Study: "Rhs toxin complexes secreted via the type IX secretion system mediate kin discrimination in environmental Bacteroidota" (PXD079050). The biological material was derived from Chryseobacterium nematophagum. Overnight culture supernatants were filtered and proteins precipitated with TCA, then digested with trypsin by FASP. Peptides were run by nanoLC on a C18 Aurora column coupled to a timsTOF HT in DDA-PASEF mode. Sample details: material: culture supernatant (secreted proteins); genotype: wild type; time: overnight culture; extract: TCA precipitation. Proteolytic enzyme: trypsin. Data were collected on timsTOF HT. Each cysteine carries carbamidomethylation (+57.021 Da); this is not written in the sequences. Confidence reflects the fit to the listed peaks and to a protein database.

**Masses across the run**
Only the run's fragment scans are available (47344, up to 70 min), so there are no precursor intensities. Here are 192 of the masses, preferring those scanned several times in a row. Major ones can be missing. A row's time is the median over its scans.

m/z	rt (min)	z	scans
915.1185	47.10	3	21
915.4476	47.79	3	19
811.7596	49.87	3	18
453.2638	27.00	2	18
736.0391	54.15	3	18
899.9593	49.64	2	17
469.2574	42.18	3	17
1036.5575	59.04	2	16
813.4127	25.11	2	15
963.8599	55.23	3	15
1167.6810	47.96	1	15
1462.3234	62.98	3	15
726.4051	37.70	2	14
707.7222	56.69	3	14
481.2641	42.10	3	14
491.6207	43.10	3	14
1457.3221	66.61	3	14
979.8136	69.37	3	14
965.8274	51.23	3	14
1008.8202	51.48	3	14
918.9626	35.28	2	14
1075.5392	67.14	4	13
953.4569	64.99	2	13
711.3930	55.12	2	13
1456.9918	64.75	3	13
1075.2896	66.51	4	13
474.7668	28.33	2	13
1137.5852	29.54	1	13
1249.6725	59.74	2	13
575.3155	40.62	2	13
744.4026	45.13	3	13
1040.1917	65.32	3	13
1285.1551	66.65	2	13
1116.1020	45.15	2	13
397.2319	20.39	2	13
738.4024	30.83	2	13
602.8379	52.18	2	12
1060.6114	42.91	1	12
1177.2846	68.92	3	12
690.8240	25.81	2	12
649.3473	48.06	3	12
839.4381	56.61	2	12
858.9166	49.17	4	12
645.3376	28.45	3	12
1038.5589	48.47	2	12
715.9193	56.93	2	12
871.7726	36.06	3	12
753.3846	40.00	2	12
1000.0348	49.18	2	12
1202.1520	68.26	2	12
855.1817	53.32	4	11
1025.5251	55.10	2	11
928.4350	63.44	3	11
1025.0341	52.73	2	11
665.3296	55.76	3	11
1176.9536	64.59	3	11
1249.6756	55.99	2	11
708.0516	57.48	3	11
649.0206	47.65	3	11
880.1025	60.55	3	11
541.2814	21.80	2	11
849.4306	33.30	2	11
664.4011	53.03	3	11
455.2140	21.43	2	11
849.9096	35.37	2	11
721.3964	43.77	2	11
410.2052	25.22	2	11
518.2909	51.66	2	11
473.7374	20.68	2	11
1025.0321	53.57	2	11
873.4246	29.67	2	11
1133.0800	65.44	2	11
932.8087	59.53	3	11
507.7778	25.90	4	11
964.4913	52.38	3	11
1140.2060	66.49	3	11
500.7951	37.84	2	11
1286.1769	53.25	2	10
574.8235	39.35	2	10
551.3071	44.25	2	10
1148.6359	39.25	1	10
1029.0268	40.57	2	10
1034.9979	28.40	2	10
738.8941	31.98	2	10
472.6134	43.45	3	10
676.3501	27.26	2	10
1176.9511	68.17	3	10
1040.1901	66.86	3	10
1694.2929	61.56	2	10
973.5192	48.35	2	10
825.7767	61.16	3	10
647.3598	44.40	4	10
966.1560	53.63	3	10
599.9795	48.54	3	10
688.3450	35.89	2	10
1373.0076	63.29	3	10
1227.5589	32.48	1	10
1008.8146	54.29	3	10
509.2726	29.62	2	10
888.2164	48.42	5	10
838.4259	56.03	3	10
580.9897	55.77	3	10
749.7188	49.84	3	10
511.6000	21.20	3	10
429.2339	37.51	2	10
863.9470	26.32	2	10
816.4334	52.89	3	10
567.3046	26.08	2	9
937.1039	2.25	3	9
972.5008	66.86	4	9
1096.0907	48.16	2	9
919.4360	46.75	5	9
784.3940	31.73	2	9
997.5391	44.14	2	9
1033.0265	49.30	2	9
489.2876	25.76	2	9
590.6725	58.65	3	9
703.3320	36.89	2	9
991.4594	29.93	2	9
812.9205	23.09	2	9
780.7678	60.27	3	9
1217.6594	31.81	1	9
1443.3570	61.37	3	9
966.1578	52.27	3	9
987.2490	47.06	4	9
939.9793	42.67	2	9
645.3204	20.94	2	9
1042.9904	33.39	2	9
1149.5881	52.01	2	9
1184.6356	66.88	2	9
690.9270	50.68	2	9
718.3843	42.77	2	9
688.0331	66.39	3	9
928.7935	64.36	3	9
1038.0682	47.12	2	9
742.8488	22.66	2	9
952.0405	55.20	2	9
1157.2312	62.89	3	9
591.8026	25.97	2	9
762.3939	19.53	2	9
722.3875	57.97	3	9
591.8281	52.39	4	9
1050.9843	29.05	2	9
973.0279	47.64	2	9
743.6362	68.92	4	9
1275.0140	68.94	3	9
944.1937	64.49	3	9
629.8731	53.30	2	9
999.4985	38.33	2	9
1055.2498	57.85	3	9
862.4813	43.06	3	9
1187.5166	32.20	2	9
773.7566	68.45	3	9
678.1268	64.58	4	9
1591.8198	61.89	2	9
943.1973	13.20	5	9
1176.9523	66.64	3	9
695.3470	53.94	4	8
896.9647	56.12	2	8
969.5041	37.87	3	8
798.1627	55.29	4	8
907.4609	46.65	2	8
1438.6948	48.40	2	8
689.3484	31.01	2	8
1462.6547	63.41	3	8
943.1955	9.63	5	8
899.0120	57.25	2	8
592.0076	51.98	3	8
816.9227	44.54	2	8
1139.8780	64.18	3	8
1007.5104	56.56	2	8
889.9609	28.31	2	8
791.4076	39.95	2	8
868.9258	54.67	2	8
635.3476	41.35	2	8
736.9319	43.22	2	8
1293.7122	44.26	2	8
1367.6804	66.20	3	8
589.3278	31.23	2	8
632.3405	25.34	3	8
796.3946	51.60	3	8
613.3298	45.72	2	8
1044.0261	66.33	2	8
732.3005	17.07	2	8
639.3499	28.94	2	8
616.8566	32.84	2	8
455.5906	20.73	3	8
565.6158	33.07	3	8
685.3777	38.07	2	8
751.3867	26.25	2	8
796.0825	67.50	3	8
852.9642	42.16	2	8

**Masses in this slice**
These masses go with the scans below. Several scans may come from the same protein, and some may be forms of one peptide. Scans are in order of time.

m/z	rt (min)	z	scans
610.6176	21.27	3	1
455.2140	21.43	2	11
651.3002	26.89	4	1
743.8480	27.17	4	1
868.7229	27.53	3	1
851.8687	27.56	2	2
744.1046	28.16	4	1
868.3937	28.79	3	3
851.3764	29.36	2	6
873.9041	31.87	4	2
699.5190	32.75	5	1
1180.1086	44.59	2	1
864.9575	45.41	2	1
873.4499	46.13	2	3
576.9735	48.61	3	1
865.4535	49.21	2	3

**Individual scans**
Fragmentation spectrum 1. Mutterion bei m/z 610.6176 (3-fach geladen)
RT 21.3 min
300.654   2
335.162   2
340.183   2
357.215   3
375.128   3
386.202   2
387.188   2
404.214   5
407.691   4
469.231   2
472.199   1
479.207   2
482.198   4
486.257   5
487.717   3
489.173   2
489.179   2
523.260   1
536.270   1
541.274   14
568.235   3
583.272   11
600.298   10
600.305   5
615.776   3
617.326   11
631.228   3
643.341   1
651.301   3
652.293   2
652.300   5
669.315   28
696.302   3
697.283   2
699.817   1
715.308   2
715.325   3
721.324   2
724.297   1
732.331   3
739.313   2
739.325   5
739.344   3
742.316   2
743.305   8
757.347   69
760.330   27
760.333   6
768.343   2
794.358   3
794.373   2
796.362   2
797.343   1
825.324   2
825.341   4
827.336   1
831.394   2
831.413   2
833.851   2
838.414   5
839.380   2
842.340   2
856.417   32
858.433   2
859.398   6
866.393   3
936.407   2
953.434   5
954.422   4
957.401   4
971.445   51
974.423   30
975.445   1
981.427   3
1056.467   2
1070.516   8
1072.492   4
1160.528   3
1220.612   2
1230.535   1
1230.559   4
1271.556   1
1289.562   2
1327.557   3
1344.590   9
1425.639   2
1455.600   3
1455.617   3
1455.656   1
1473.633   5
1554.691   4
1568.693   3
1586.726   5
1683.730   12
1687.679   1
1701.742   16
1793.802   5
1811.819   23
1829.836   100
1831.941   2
Matched peaks:
300.65 → b5^2
340.18 → b3-NH3
357.22 → b3
386.20 → y3-H2O
387.19 → y3-NH3
404.21 → y3
469.23 → b4-NH3
479.21 → b8-NH3^2
482.20 → int. SEHQ
486.26 → b4
487.72 → b8^2
489.18 → int. NCVD
523.26 → y4-H2O
541.27 → y4
583.27 → b5-NH3
600.30 → b5
615.78 → y10^2
652.30 → y5-H2O
732.33 → a6
739.34 → y6-H2O
742.32 → b6-H2O
743.31 → b6-NH3
757.35 → y6
760.33 → b6
833.85 → b14-NH3^2
838.41 → y7-H2O
856.42 → y7
859.40 → b7
953.43 → y8-H2O
954.42 → y8-NH3
957.40 → b8-NH3
971.45 → y8
974.42 → b8
1056.47 → b9-NH3
1070.52 → y9
1160.53 → b10
1230.54 → y10
1271.56 → b11-H2O
1289.56 → b11
1327.56 → y11-NH3
1344.59 → y11
1455.62 → y12-H2O
1473.63 → y12
1554.69 → b13
1568.69 → y13-H2O
1586.73 → y13
1683.73 → b14
1701.74 → y14
1829.84 → precursor
Plausible peptides: {"KDLENCVDVSEHQEK": "very strong, 99%"}
From: Thiol-activated cytolysin (D1632_04110, A0A3M7LGC3)

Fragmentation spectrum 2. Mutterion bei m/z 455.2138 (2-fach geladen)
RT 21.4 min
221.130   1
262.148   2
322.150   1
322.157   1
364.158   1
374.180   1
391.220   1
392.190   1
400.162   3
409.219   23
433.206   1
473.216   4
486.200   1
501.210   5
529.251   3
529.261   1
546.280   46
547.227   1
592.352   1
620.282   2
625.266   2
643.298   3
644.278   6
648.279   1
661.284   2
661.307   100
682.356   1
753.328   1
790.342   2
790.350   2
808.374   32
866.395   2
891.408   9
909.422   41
Matched peaks:
221.13 → a2
262.15 → y2
322.15 → y5-H2O^2
392.19 → y3-NH3
400.16 → int. FDH
409.22 → y3
473.22 → a4
501.21 → b4
529.25 → y4-NH3
546.28 → y4
547.23 → int. FDHF
620.28 → a5
643.30 → y5-H2O
644.28 → y5-NH3
648.28 → b5
661.31 → y5
808.37 → y6
909.42 → precursor
Plausible peptides: {"TFDHFSR": "very strong, 99%"}
From: Thiol-activated cytolysin (D1632_04110, A0A3M7LGC3)

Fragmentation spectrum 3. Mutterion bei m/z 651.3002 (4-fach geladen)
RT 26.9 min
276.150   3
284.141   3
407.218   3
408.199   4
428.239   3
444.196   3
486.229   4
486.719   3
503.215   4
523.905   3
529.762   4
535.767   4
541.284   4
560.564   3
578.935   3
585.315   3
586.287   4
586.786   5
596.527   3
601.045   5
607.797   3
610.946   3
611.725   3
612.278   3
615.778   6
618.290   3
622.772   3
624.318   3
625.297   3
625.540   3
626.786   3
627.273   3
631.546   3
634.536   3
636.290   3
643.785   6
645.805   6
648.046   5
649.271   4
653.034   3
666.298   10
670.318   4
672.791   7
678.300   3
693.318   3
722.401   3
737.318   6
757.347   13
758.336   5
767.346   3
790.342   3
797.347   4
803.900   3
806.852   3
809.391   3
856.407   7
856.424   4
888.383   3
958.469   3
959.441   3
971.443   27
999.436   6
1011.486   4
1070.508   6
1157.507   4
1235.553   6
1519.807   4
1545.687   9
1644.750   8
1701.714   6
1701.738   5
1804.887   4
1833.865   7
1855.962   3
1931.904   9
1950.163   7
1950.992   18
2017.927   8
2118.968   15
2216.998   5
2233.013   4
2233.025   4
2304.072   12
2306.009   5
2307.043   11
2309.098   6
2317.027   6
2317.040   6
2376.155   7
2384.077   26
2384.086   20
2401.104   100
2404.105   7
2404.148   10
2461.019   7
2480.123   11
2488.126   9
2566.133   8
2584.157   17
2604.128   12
Relative to scan 1, this peptide measures about 772.34 Da heavier. The peaks in common include scan 1's y6, y7, y8, y9, y10^2 and y14.
Matched peaks:
486.23 → y8^2
535.77 → y9^2
615.78 → y10^2
670.32 → y5
672.79 → y11^2
678.30 → b13-NH3^2
737.32 → y12^2
757.35 → y6
758.34 → b14-NH3^2
856.42 → y7
971.44 → y8
999.44 → b10-NH3
1070.51 → y9
1235.55 → y22-H2O^2
1701.74 → y14
2017.93 → y17
2118.97 → y18
2233.01 → y19
2304.07 → y20
2384.08 → y21-NH3
2401.10 → y21
2488.13 → y22
Plausible peptides: {"NSPANTSTKDLENCVDVSEHQEK": "very strong, 99%"}
From: Thiol-activated cytolysin (D1632_04110, A0A3M7LGC3)

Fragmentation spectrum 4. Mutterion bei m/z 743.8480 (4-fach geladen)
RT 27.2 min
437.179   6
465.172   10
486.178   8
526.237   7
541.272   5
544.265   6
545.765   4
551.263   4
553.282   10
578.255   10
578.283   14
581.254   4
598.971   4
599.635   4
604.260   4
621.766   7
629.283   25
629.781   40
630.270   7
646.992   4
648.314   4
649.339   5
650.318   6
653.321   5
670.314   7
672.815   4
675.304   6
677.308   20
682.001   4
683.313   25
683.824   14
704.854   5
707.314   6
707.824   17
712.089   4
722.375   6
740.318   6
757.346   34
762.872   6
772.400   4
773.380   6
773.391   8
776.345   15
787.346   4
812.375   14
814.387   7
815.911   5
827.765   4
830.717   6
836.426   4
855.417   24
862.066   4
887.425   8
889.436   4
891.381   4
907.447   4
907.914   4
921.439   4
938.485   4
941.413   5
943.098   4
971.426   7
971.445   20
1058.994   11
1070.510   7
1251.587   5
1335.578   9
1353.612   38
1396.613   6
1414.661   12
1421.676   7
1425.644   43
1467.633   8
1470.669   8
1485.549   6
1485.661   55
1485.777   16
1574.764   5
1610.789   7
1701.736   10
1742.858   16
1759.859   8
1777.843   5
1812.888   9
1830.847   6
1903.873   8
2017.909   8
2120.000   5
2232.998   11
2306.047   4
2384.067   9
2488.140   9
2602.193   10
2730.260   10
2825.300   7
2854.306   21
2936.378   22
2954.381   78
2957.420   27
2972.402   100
Compared with scan 3, the neutral mass is about 370.19 Da heavier. The peaks in common include scan 3's y5, y6, y8, y9, y14, y17, y19 and y22.
Matched peaks:
541.27 → y4
670.31 → y5
722.38 → b7-H2O
740.32 → y6-NH3
757.35 → y6
836.43 → b8-H2O
971.45 → y8
1058.99 → b19^2
1070.51 → y9
1610.79 → b15-H2O
1701.74 → y14
1742.86 → b16
2017.91 → y17
2233.00 → y19
2384.07 → y21-NH3
2488.14 → y22
2730.26 → y24
2972.40 → precursor
Plausible peptides: {"EIKNSPANTSTKDLENCVDVSEHQEK": "very strong, 99%"}
From: Thiol-activated cytolysin (D1632_04110, A0A3M7LGC3)

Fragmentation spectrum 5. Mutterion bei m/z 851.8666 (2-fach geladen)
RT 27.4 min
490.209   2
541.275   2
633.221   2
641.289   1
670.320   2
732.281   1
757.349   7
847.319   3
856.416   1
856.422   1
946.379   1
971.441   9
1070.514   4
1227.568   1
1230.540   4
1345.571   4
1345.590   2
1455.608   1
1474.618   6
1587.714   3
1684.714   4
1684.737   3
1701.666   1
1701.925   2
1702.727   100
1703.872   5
Relative to scan 1, this peptide measures about 127.11 Da lighter. The peaks in common include scan 1's y4, y6, y7, y8, y9 and y10. Shifted by that mass: scan 1's b6 to 633.22 (b5 here), b7 to 732.28 (b6 here), b8 to 847.32 (b7 here).
Matched peaks:
541.28 → y4
633.22 → b5
670.32 → y5
732.28 → b6
757.35 → y6
847.32 → b7
856.42 → y7
946.38 → b8
971.44 → y8
1070.51 → y9
1230.54 → y10
1345.57 → y11
1474.62 → y12
1587.71 → y13
1702.73 → precursor
Plausible peptides: {"DLEN(+0.98)CVDVSEHQEK": "very strong, 99%"}
From: Thiol-activated cytolysin (D1632_04110, A0A3M7LGC3)

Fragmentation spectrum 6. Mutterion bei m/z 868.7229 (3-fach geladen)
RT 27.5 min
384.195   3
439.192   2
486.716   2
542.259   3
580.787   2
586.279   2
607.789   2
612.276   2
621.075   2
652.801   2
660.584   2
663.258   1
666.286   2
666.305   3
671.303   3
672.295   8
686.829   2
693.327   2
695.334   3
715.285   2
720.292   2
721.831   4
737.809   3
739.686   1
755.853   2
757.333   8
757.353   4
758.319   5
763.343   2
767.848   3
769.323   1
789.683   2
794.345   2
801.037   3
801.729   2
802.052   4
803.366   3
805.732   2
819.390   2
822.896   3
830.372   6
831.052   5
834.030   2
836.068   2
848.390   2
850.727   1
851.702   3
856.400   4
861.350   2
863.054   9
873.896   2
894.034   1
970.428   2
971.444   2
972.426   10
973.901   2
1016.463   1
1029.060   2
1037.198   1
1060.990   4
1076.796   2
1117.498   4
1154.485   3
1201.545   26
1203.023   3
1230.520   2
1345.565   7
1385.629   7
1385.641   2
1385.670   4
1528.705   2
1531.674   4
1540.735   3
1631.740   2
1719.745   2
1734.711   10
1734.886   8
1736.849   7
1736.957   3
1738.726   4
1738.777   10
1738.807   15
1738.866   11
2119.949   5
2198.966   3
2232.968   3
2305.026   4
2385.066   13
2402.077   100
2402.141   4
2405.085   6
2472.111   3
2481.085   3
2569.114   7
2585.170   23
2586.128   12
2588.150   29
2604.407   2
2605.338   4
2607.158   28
Matched peaks:
486.72 → y8^2
542.26 → y4
671.30 → y5
672.30 → b7
686.83 → b13^2
737.81 → y12^2
794.35 → y13^2
830.37 → y22^3
972.43 → y8
1016.46 → b10
1117.50 → y19^2
1201.55 → y21^2
1345.57 → y11
1631.74 → b15
2119.95 → y18
2198.97 → b20
2305.03 → y20
2385.07 → y21-NH3
2402.08 → y21
2472.11 → y22-NH3
Plausible peptides: {"NSPANTSTKDLENCVDVSEHQ(+0.98)EK as its M+1 isotope": "strong, 90%"}
From: Thiol-activated cytolysin (D1632_04110, A0A3M7LGC3)

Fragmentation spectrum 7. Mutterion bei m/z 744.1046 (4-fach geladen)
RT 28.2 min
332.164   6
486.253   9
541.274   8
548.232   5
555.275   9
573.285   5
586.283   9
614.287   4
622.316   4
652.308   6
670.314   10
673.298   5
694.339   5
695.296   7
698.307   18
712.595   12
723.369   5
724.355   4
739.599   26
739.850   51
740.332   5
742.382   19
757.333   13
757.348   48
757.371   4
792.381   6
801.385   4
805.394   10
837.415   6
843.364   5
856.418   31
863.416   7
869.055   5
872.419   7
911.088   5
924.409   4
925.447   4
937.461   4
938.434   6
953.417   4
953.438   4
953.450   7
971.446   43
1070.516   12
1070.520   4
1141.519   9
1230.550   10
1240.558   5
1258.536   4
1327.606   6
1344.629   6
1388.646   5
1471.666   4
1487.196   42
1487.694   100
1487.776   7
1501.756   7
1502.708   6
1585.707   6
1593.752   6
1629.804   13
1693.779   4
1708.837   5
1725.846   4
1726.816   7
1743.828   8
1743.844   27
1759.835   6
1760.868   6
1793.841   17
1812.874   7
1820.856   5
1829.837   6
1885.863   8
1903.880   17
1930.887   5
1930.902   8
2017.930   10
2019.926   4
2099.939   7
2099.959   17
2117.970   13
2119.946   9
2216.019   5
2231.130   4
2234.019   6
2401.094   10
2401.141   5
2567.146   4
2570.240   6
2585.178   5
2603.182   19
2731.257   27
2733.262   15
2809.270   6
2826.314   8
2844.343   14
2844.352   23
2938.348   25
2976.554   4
Against scan 4, this peptide measures about 1.03 Da heavier. The peaks in common include scan 4's y4, y5, y6, y8, y9 and y17. Shifted by that mass: scan 4's y24 to 2731.26.
Matched peaks:
486.25 → b4
541.27 → y4
555.28 → b5-H2O
573.29 → b5
652.31 → y5-H2O
670.31 → y5
694.34 → b13^2
723.37 → b7-H2O
724.36 → b7-NH3
739.60 → precursor-H2O^4
739.85 → precursor-NH3^4
740.33 → y6-NH3
757.35 → y6
837.42 → b8-H2O
856.42 → y7
863.42 → b16-H2O^2
872.42 → b16^2
911.09 → y24^3
953.44 → y8-H2O
971.45 → y8
1070.52 → y9
1230.55 → y10
1487.20 → precursor^2
1487.69 → precursor^2+i
1629.80 → b15
1725.85 → b16-H2O
1726.82 → b16-NH3
1743.84 → b16
1829.84 → y15
1885.86 → b17-H2O
1903.88 → b17
1930.89 → y16
2017.93 → y17
2099.96 → b19-H2O
2117.97 → b19
2401.09 → y21
2603.18 → y23
2731.26 → y24
2809.27 → b25-H2O
2826.31 → y25-H2O
2844.34 → y25
Plausible peptides: {"EIKN(+0.98)SPANTSTKDLENCVDVSEHQEK": "strong, 95%"}
From: Thiol-activated cytolysin (D1632_04110, A0A3M7LGC3)

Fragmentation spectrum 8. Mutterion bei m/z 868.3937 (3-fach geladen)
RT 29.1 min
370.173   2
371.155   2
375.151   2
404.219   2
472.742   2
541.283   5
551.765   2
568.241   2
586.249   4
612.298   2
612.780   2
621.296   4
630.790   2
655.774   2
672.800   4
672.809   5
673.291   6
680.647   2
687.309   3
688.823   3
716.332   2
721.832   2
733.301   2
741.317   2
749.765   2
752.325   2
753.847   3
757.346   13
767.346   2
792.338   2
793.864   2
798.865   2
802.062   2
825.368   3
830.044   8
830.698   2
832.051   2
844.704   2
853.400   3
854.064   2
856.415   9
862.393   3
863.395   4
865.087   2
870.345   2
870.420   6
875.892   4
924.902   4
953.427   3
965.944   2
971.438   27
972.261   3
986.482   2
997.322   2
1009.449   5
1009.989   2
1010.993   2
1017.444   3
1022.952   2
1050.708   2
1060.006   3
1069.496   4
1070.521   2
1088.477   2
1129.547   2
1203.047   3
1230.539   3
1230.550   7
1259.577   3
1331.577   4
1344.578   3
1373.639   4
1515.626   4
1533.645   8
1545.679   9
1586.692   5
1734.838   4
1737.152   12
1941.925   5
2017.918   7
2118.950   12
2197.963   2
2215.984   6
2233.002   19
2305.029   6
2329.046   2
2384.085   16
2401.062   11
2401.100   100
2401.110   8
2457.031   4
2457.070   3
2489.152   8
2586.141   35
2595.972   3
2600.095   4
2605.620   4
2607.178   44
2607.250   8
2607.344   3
Against scan 3, this peptide measures about 0.99 Da heavier. Recurring here: scan 3's y7, y8, y9, y11^2, y17, y18, y19 and y21.
Matched peaks:
370.17 → y6-H2O^2
371.16 → b4
404.22 → y3
541.28 → y4
568.24 → b6-H2O
586.25 → b6
621.30 → b12-H2O^2
672.80 → y11^2
673.29 → b7
687.31 → b13^2
757.35 → y6
793.86 → y13^2
830.04 → y22^3
856.42 → y7
862.39 → precursor-H2O^3
953.43 → y8-H2O
965.94 → y16^2
971.44 → y8
1009.45 → y17^2
1017.44 → b10
1022.95 → b19-H2O^2
1070.52 → y9
1230.54 → y10
1259.58 → b12
1344.58 → y11
1373.64 → b13
1515.63 → b14-H2O
1533.65 → b14
1586.69 → y13
2017.92 → y17
2118.95 → y18
2215.98 → y19-NH3
2233.00 → y19
2384.09 → y21-NH3
2401.10 → y21
2457.03 → b22
Plausible peptides: {"N(+0.98)SPANTSTKDLENCVDVSEHQEK": "moderate, 80%", "NSPAN(+0.98)TSTKDLENCVDVSEHQEK": "very weak, 15%"}
Positional isomers that this scan does not fully resolve.
From: Thiol-activated cytolysin (D1632_04110, A0A3M7LGC3)

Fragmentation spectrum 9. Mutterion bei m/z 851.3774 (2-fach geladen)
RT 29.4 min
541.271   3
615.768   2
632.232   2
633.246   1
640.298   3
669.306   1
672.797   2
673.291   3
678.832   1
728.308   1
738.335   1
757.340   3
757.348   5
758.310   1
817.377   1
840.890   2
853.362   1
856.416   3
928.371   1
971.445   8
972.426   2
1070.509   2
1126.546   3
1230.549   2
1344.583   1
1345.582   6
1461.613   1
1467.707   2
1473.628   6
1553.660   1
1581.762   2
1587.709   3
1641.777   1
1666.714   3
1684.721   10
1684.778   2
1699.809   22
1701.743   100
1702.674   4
Against scan 5, the neutral mass is about 0.98 Da lighter. Shared peaks include that scan's y4, y6, y7, y8, y9 and y10. Shifted by that mass: that scan's b5 to 632.23, y11 to 1344.58, y12 to 1473.63.
Matched peaks:
541.27 → y4
615.77 → y10^2
632.23 → b5
672.80 → y11^2
728.31 → y12-H2O^2
757.35 → y6
856.42 → y7
928.37 → b8-NH3
971.45 → y8
1070.51 → y9
1230.55 → y10
1344.58 → y11
1473.63 → y12
1701.74 → precursor
Plausible peptides: {"DLENCVDVSEHQEK": "very strong, 99%"}
From: Thiol-activated cytolysin (D1632_04110, A0A3M7LGC3)

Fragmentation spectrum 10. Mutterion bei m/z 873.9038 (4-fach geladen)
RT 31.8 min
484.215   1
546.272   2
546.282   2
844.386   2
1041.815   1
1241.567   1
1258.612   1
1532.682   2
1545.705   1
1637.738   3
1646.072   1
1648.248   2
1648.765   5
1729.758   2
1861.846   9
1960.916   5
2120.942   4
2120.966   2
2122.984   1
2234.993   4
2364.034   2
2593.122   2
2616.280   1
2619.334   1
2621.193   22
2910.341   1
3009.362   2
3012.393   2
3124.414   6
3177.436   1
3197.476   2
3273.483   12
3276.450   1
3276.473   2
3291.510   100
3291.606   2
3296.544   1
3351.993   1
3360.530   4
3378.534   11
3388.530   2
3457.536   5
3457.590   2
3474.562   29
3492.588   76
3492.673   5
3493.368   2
Relative to scan 3, the neutral mass is about 890.41 Da heavier. Shifted by that mass: that scan's y8 to 1861.85 (y15 here), y9 to 1960.92 (y16 here), y18 to 3009.36 (y25 here), y21 to 3291.51 (y28 here), y22 to 3378.53 (y29 here).
Matched peaks:
484.22 → b5
546.28 → y4
1041.82 → y26^3
1241.57 → b12-NH3
1532.68 → b14
1637.74 → y28-NH3^2
1729.76 → b16-NH3
1861.85 → y15
1960.92 → y16
2120.94 → y17
2234.99 → y18
2364.03 → y19
3009.36 → y25
3177.44 → y27-NH3
3273.48 → y28-H2O
3291.51 → y28
3360.53 → y29-H2O
3378.53 → y29
3492.59 → precursor
Plausible peptides: {"NSPANTSTKDLENCVDVSEHQEKTFDHFSR": "strong, 90%"}
From: Thiol-activated cytolysin (D1632_04110, A0A3M7LGC3)

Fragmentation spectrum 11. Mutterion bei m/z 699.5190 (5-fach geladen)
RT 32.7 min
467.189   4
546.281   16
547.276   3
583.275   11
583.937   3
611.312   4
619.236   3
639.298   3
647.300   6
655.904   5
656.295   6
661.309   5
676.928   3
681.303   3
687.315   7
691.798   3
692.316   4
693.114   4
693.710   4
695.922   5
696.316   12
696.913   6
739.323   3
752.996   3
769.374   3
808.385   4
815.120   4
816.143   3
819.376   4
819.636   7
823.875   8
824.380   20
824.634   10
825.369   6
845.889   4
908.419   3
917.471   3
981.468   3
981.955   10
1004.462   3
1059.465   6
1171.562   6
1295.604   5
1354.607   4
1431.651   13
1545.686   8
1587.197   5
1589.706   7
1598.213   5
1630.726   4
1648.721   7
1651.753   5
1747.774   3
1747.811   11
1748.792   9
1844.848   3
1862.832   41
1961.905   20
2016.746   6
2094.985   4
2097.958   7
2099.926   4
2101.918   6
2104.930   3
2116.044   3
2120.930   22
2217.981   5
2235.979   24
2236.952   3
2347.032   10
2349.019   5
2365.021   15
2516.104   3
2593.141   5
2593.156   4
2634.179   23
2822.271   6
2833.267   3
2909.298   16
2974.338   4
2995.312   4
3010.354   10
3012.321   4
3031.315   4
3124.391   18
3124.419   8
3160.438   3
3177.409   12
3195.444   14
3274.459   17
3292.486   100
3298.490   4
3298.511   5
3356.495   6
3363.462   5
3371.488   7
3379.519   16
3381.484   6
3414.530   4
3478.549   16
Against scan 10, this peptide measures about 0.97 Da heavier. The peaks in common include that scan's y4. Moved by the same mass: that scan's y15 to 1862.83, y16 to 1961.91, y18 to 2235.98, y19 to 2365.02, y25 to 3010.35.
Matched peaks:
467.19 → b5-NH3
546.28 → y4
583.28 → y14^3
639.30 → y10-H2O^2
661.31 → y5
695.92 → precursor-H2O^5
808.39 → y6
1295.60 → y10
1589.71 → y27-NH3^2
1598.21 → y27^2
1630.73 → y13-H2O
1747.81 → y14
1862.83 → y15
1961.91 → y16
2104.93 → y17-NH3
2217.98 → y18-H2O
2235.98 → y18
2347.03 → y19-H2O
2365.02 → y19
2593.14 → y21
2822.27 → y23
2833.27 → b25
2909.30 → y24
3010.35 → y25
3124.39 → y26
3177.41 → y27-H2O
3195.44 → y27
3274.46 → y28-H2O
3292.49 → y28
3379.52 → y29
Plausible peptides: {"NSPANTSTKDLENCVDVSEHQ(+0.98)EKTFDHFSR": "moderate, 80%"}
From: Thiol-activated cytolysin (D1632_04110, A0A3M7LGC3), if the peptide is right

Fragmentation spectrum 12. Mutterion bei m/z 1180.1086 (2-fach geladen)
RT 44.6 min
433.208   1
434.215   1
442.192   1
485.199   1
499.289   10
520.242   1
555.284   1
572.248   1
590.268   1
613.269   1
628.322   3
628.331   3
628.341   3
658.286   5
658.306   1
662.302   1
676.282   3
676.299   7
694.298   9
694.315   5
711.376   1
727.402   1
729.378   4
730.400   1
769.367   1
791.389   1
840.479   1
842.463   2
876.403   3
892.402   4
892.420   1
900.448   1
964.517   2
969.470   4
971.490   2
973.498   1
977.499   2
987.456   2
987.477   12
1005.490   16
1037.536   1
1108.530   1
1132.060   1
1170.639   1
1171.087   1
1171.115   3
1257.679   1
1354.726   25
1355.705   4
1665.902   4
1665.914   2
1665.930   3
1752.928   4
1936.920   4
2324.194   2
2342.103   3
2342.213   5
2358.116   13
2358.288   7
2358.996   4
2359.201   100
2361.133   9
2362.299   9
Matched peaks:
433.21 → b4
499.29 → y5
520.24 → b5
628.33 → y6
676.30 → b7-H2O
694.30 → b7
711.38 → y7-H2O
729.38 → y7
842.46 → y8
892.40 → b9
977.50 → a10
987.48 → b10-H2O
1005.49 → b10
1037.54 → y20^2
1170.64 → y11
1171.09 → precursor-H2O^2
1257.68 → y12
1354.73 → y13
1665.90 → y16
1752.93 → y17
2359.20 → precursor
Plausible peptides: {"VDAFSSSPTIPSSQLITEPTPGK": "very strong, 99%"}
From: a variant or close relative of Thiol-activated cytolysin (D1632_04110, A0A3M7LGC3)

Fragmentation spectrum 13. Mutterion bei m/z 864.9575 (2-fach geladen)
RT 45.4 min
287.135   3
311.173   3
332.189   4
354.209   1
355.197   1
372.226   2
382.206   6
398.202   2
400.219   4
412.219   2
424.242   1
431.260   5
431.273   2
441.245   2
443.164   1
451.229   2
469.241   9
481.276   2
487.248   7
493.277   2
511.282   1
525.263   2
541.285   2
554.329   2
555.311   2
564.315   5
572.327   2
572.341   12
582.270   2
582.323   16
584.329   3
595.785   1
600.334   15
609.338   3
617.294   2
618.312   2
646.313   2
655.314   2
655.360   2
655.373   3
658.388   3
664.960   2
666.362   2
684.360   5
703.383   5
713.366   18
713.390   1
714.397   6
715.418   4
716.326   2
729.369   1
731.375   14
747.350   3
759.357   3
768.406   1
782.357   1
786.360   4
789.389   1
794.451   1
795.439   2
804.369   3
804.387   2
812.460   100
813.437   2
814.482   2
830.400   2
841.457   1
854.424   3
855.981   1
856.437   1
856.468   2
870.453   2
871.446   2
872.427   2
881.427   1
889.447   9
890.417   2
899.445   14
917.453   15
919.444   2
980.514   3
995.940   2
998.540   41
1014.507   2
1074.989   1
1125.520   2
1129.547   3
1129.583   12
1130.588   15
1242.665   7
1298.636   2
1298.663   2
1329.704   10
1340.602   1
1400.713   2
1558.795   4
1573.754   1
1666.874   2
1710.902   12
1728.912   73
Matched peaks:
287.14 → int. GTGA
311.17 → b4-H2O
332.19 → y3
372.23 → a5
382.21 → b5-H2O
400.22 → b5
431.26 → y4
469.24 → b6-H2O
481.28 → int. PGNIV
487.25 → b6
572.34 → a7
582.32 → b7-H2O
600.33 → b7
609.34 → int. PGNIVQ
658.39 → y6
703.38 → a8
713.37 → b8-H2O
731.38 → b8
795.44 → y8-NH3
812.46 → y8
856.44 → precursor-NH3^2
899.45 → b9-H2O
917.45 → b9
998.54 → y9
1014.51 → b10
1129.58 → y10
1130.59 → y10+i
1242.67 → y11
1298.66 → b13
1329.70 → y12
1558.80 → y15
1728.91 → precursor
Plausible peptides: {"LGTGASLMWPGNIVQGK": "very strong, 99%"}
From: Thiol-activated cytolysin (D1632_04110, A0A3M7LGC3)

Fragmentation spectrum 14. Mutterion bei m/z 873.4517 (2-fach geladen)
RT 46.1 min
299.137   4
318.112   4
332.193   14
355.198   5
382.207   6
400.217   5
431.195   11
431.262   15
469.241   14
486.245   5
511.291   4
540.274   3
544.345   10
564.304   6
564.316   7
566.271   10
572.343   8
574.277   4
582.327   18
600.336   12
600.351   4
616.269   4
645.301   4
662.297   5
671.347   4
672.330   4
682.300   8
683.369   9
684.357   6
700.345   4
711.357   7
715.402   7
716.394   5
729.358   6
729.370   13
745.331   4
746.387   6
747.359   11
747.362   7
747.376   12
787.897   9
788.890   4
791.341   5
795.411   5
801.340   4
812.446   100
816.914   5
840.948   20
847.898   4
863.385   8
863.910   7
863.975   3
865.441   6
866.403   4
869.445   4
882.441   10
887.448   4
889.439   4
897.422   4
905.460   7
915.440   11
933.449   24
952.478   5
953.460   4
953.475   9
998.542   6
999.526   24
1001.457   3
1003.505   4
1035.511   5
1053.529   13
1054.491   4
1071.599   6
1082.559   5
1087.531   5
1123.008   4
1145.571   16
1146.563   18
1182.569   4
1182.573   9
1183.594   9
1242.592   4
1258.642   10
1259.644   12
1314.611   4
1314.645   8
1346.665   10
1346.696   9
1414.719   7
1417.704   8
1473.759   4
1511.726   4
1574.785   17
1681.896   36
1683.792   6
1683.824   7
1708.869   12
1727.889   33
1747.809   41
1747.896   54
Against scan 13, the neutral mass is about 16.99 Da heavier. The peaks in common include scan 13's b5, b7, y3 and y4. Shifted by that mass: that scan's y10 to 1146.56, y11 to 1259.64, y12 to 1346.67.
Matched peaks:
332.19 → y3
382.21 → b5-H2O
400.22 → b5
431.26 → y4
469.24 → b6-H2O
544.35 → y5
572.34 → a7
582.33 → b7-H2O
600.34 → b7
683.37 → b8-CH4SO
716.39 → y7
729.36 → b8-H2O
747.38 → b8
816.91 → y16^2
905.46 → a9
915.44 → b9-H2O
933.45 → b9
999.53 → y9
1082.56 → y10-CH4SO
1087.53 → b11
1146.56 → y10
1259.64 → y11
1346.67 → y12
1414.72 → b14
1417.70 → y13
Plausible peptides: {"LGTGASLM(+15.99)WPGN(+0.98)IVQGK": "very strong, 98%"}
From: Thiol-activated cytolysin (D1632_04110, A0A3M7LGC3)

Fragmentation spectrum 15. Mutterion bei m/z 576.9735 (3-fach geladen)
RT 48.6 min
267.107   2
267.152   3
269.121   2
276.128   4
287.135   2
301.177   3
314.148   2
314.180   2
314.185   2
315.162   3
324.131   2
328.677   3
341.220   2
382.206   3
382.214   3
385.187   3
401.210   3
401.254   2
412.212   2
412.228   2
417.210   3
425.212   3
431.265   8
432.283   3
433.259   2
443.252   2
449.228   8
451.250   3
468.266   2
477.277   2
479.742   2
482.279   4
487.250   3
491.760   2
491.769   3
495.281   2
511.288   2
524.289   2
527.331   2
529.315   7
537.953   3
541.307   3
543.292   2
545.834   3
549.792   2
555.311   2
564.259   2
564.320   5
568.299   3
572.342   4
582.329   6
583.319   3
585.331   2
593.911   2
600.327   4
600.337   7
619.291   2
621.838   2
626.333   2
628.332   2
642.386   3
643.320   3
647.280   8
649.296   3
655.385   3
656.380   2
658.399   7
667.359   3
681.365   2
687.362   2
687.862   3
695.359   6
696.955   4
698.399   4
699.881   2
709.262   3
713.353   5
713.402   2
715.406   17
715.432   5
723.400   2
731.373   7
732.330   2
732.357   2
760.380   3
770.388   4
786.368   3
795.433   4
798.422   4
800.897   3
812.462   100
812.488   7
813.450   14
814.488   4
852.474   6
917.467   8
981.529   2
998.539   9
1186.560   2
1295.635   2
The same neutral mass as scan 13, in a different charge state, but 3 min later. Recurring here: scan 13's b6, b7, b8, b9, y4, y6, y8 and y9.
Matched peaks:
287.14 → int. GTGA
314.18 → y3-H2O
315.16 → y3-NH3
341.22 → int. IVQ
382.21 → b5-H2O
431.27 → y4
487.25 → b6
572.34 → a7
582.33 → b7-H2O
600.34 → b7
621.84 → y11^2
658.40 → y6
713.35 → b8-H2O
715.41 → y7
731.37 → b8
795.43 → y8-NH3
812.46 → y8
917.47 → b9
981.53 → y9-NH3
998.54 → y9
Plausible peptides: {"LGTGASLMWPGNIVQGK": "strong, 90%"}
From: Thiol-activated cytolysin (D1632_04110, A0A3M7LGC3)

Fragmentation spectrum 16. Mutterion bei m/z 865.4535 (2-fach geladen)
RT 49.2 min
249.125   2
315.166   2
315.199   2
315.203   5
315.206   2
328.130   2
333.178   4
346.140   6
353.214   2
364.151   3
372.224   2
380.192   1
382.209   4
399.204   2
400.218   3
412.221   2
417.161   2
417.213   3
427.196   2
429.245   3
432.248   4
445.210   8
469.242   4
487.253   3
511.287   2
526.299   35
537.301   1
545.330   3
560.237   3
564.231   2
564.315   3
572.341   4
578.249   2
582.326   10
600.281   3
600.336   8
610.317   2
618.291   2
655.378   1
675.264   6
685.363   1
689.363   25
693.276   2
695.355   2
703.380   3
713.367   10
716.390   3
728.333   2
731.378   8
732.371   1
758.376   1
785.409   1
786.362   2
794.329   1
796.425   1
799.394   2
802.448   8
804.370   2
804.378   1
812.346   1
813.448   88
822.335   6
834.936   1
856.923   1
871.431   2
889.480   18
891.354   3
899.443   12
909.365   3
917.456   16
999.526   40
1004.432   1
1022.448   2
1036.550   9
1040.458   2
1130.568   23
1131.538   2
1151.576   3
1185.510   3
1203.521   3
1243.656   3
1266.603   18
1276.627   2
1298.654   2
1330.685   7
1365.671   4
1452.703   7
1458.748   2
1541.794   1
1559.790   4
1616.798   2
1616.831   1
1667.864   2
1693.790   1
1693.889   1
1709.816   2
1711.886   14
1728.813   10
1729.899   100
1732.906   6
Relative to scan 13, the neutral mass is about 0.99 Da heavier. Recurring here: that scan's b5, b6, b7, b8, b9 and b13. Moved by the same mass: that scan's y3 to 333.18, y4 to 432.25, y8 to 813.45, y9 to 999.53, y10 to 1130.57.
Matched peaks:
315.17 → y3-H2O
333.18 → y3
372.22 → a5
382.21 → b5-H2O
400.22 → b5
432.25 → y4
469.24 → b6-H2O
487.25 → b6
545.33 → y5
572.34 → a7
582.33 → b7-H2O
600.34 → b7
610.32 → int. PGNIVQ(+0.98)
703.38 → a8
713.37 → b8-H2O
716.39 → y7
731.38 → b8
796.43 → y8-NH3
813.45 → y8
899.44 → b9-H2O
917.46 → b9
999.53 → y9
1130.57 → y10
1243.66 → y11
1298.65 → b13
1330.69 → y12
1458.75 → y14
1541.79 → y15-H2O
1559.79 → y15
1616.80 → y16
1729.90 → precursor
Plausible peptides: {"LGTGASLMWPGNIVQ(+0.98)GK": "very strong, 98%"}
From: Thiol-activated cytolysin (D1632_04110, A0A3M7LGC3)

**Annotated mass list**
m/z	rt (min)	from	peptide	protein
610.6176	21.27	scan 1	KDLENCVDVSEHQEK	Thiol-activated cytolysin (A0A3M7LGC3)
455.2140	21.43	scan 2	TFDHFSR	Thiol-activated cytolysin (A0A3M7LGC3)
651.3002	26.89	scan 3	NSPANTSTKDLENCVDVSEHQEK	Thiol-activated cytolysin (A0A3M7LGC3)
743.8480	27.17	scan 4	EIKNSPANTSTKDLENCVDVSEHQEK	Thiol-activated cytolysin (A0A3M7LGC3)
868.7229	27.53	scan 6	NSPANTSTKDLENCVDVSEHQ(+0.98)EK as its M+1 isotope	Thiol-activated cytolysin (A0A3M7LGC3)
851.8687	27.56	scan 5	DLEN(+0.98)CVDVSEHQEK	Thiol-activated cytolysin (A0A3M7LGC3)
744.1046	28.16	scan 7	EIKN(+0.98)SPANTSTKDLENCVDVSEHQEK	Thiol-activated cytolysin (A0A3M7LGC3)
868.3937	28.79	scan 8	N(+0.98)SPANTSTKDLENCVDVSEHQEK (site uncertain)	Thiol-activated cytolysin (A0A3M7LGC3)
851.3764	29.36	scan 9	DLENCVDVSEHQEK	Thiol-activated cytolysin (A0A3M7LGC3)
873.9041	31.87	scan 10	NSPANTSTKDLENCVDVSEHQEKTFDHFSR	Thiol-activated cytolysin (A0A3M7LGC3)
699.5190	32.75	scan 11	NSPANTSTKDLENCVDVSEHQ(+0.98)EKTFDHFSR (uncertain)	Thiol-activated cytolysin (A0A3M7LGC3), if the peptide is right
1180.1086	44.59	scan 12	VDAFSSSPTIPSSQLITEPTPGK	a variant or close relative of Thiol-activated cytolysin (A0A3M7LGC3)
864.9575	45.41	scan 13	LGTGASLMWPGNIVQGK	Thiol-activated cytolysin (A0A3M7LGC3)
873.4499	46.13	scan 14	LGTGASLM(+15.99)WPGN(+0.98)IVQGK	Thiol-activated cytolysin (A0A3M7LGC3)
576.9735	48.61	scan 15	LGTGASLMWPGNIVQGK	Thiol-activated cytolysin (A0A3M7LGC3)
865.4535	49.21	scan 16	LGTGASLMWPGNIVQ(+0.98)GK	Thiol-activated cytolysin (A0A3M7LGC3)

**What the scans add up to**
- Scans 1, 2, 3, 4, 5, 6, 7, 8, 9, 10, 12, 13, 14, 15 and 16: 8 peptides of Thiol-activated cytolysin (D1632_04110, A0A3M7LGC3) or of its close relatives. Scan 11 may belong here too.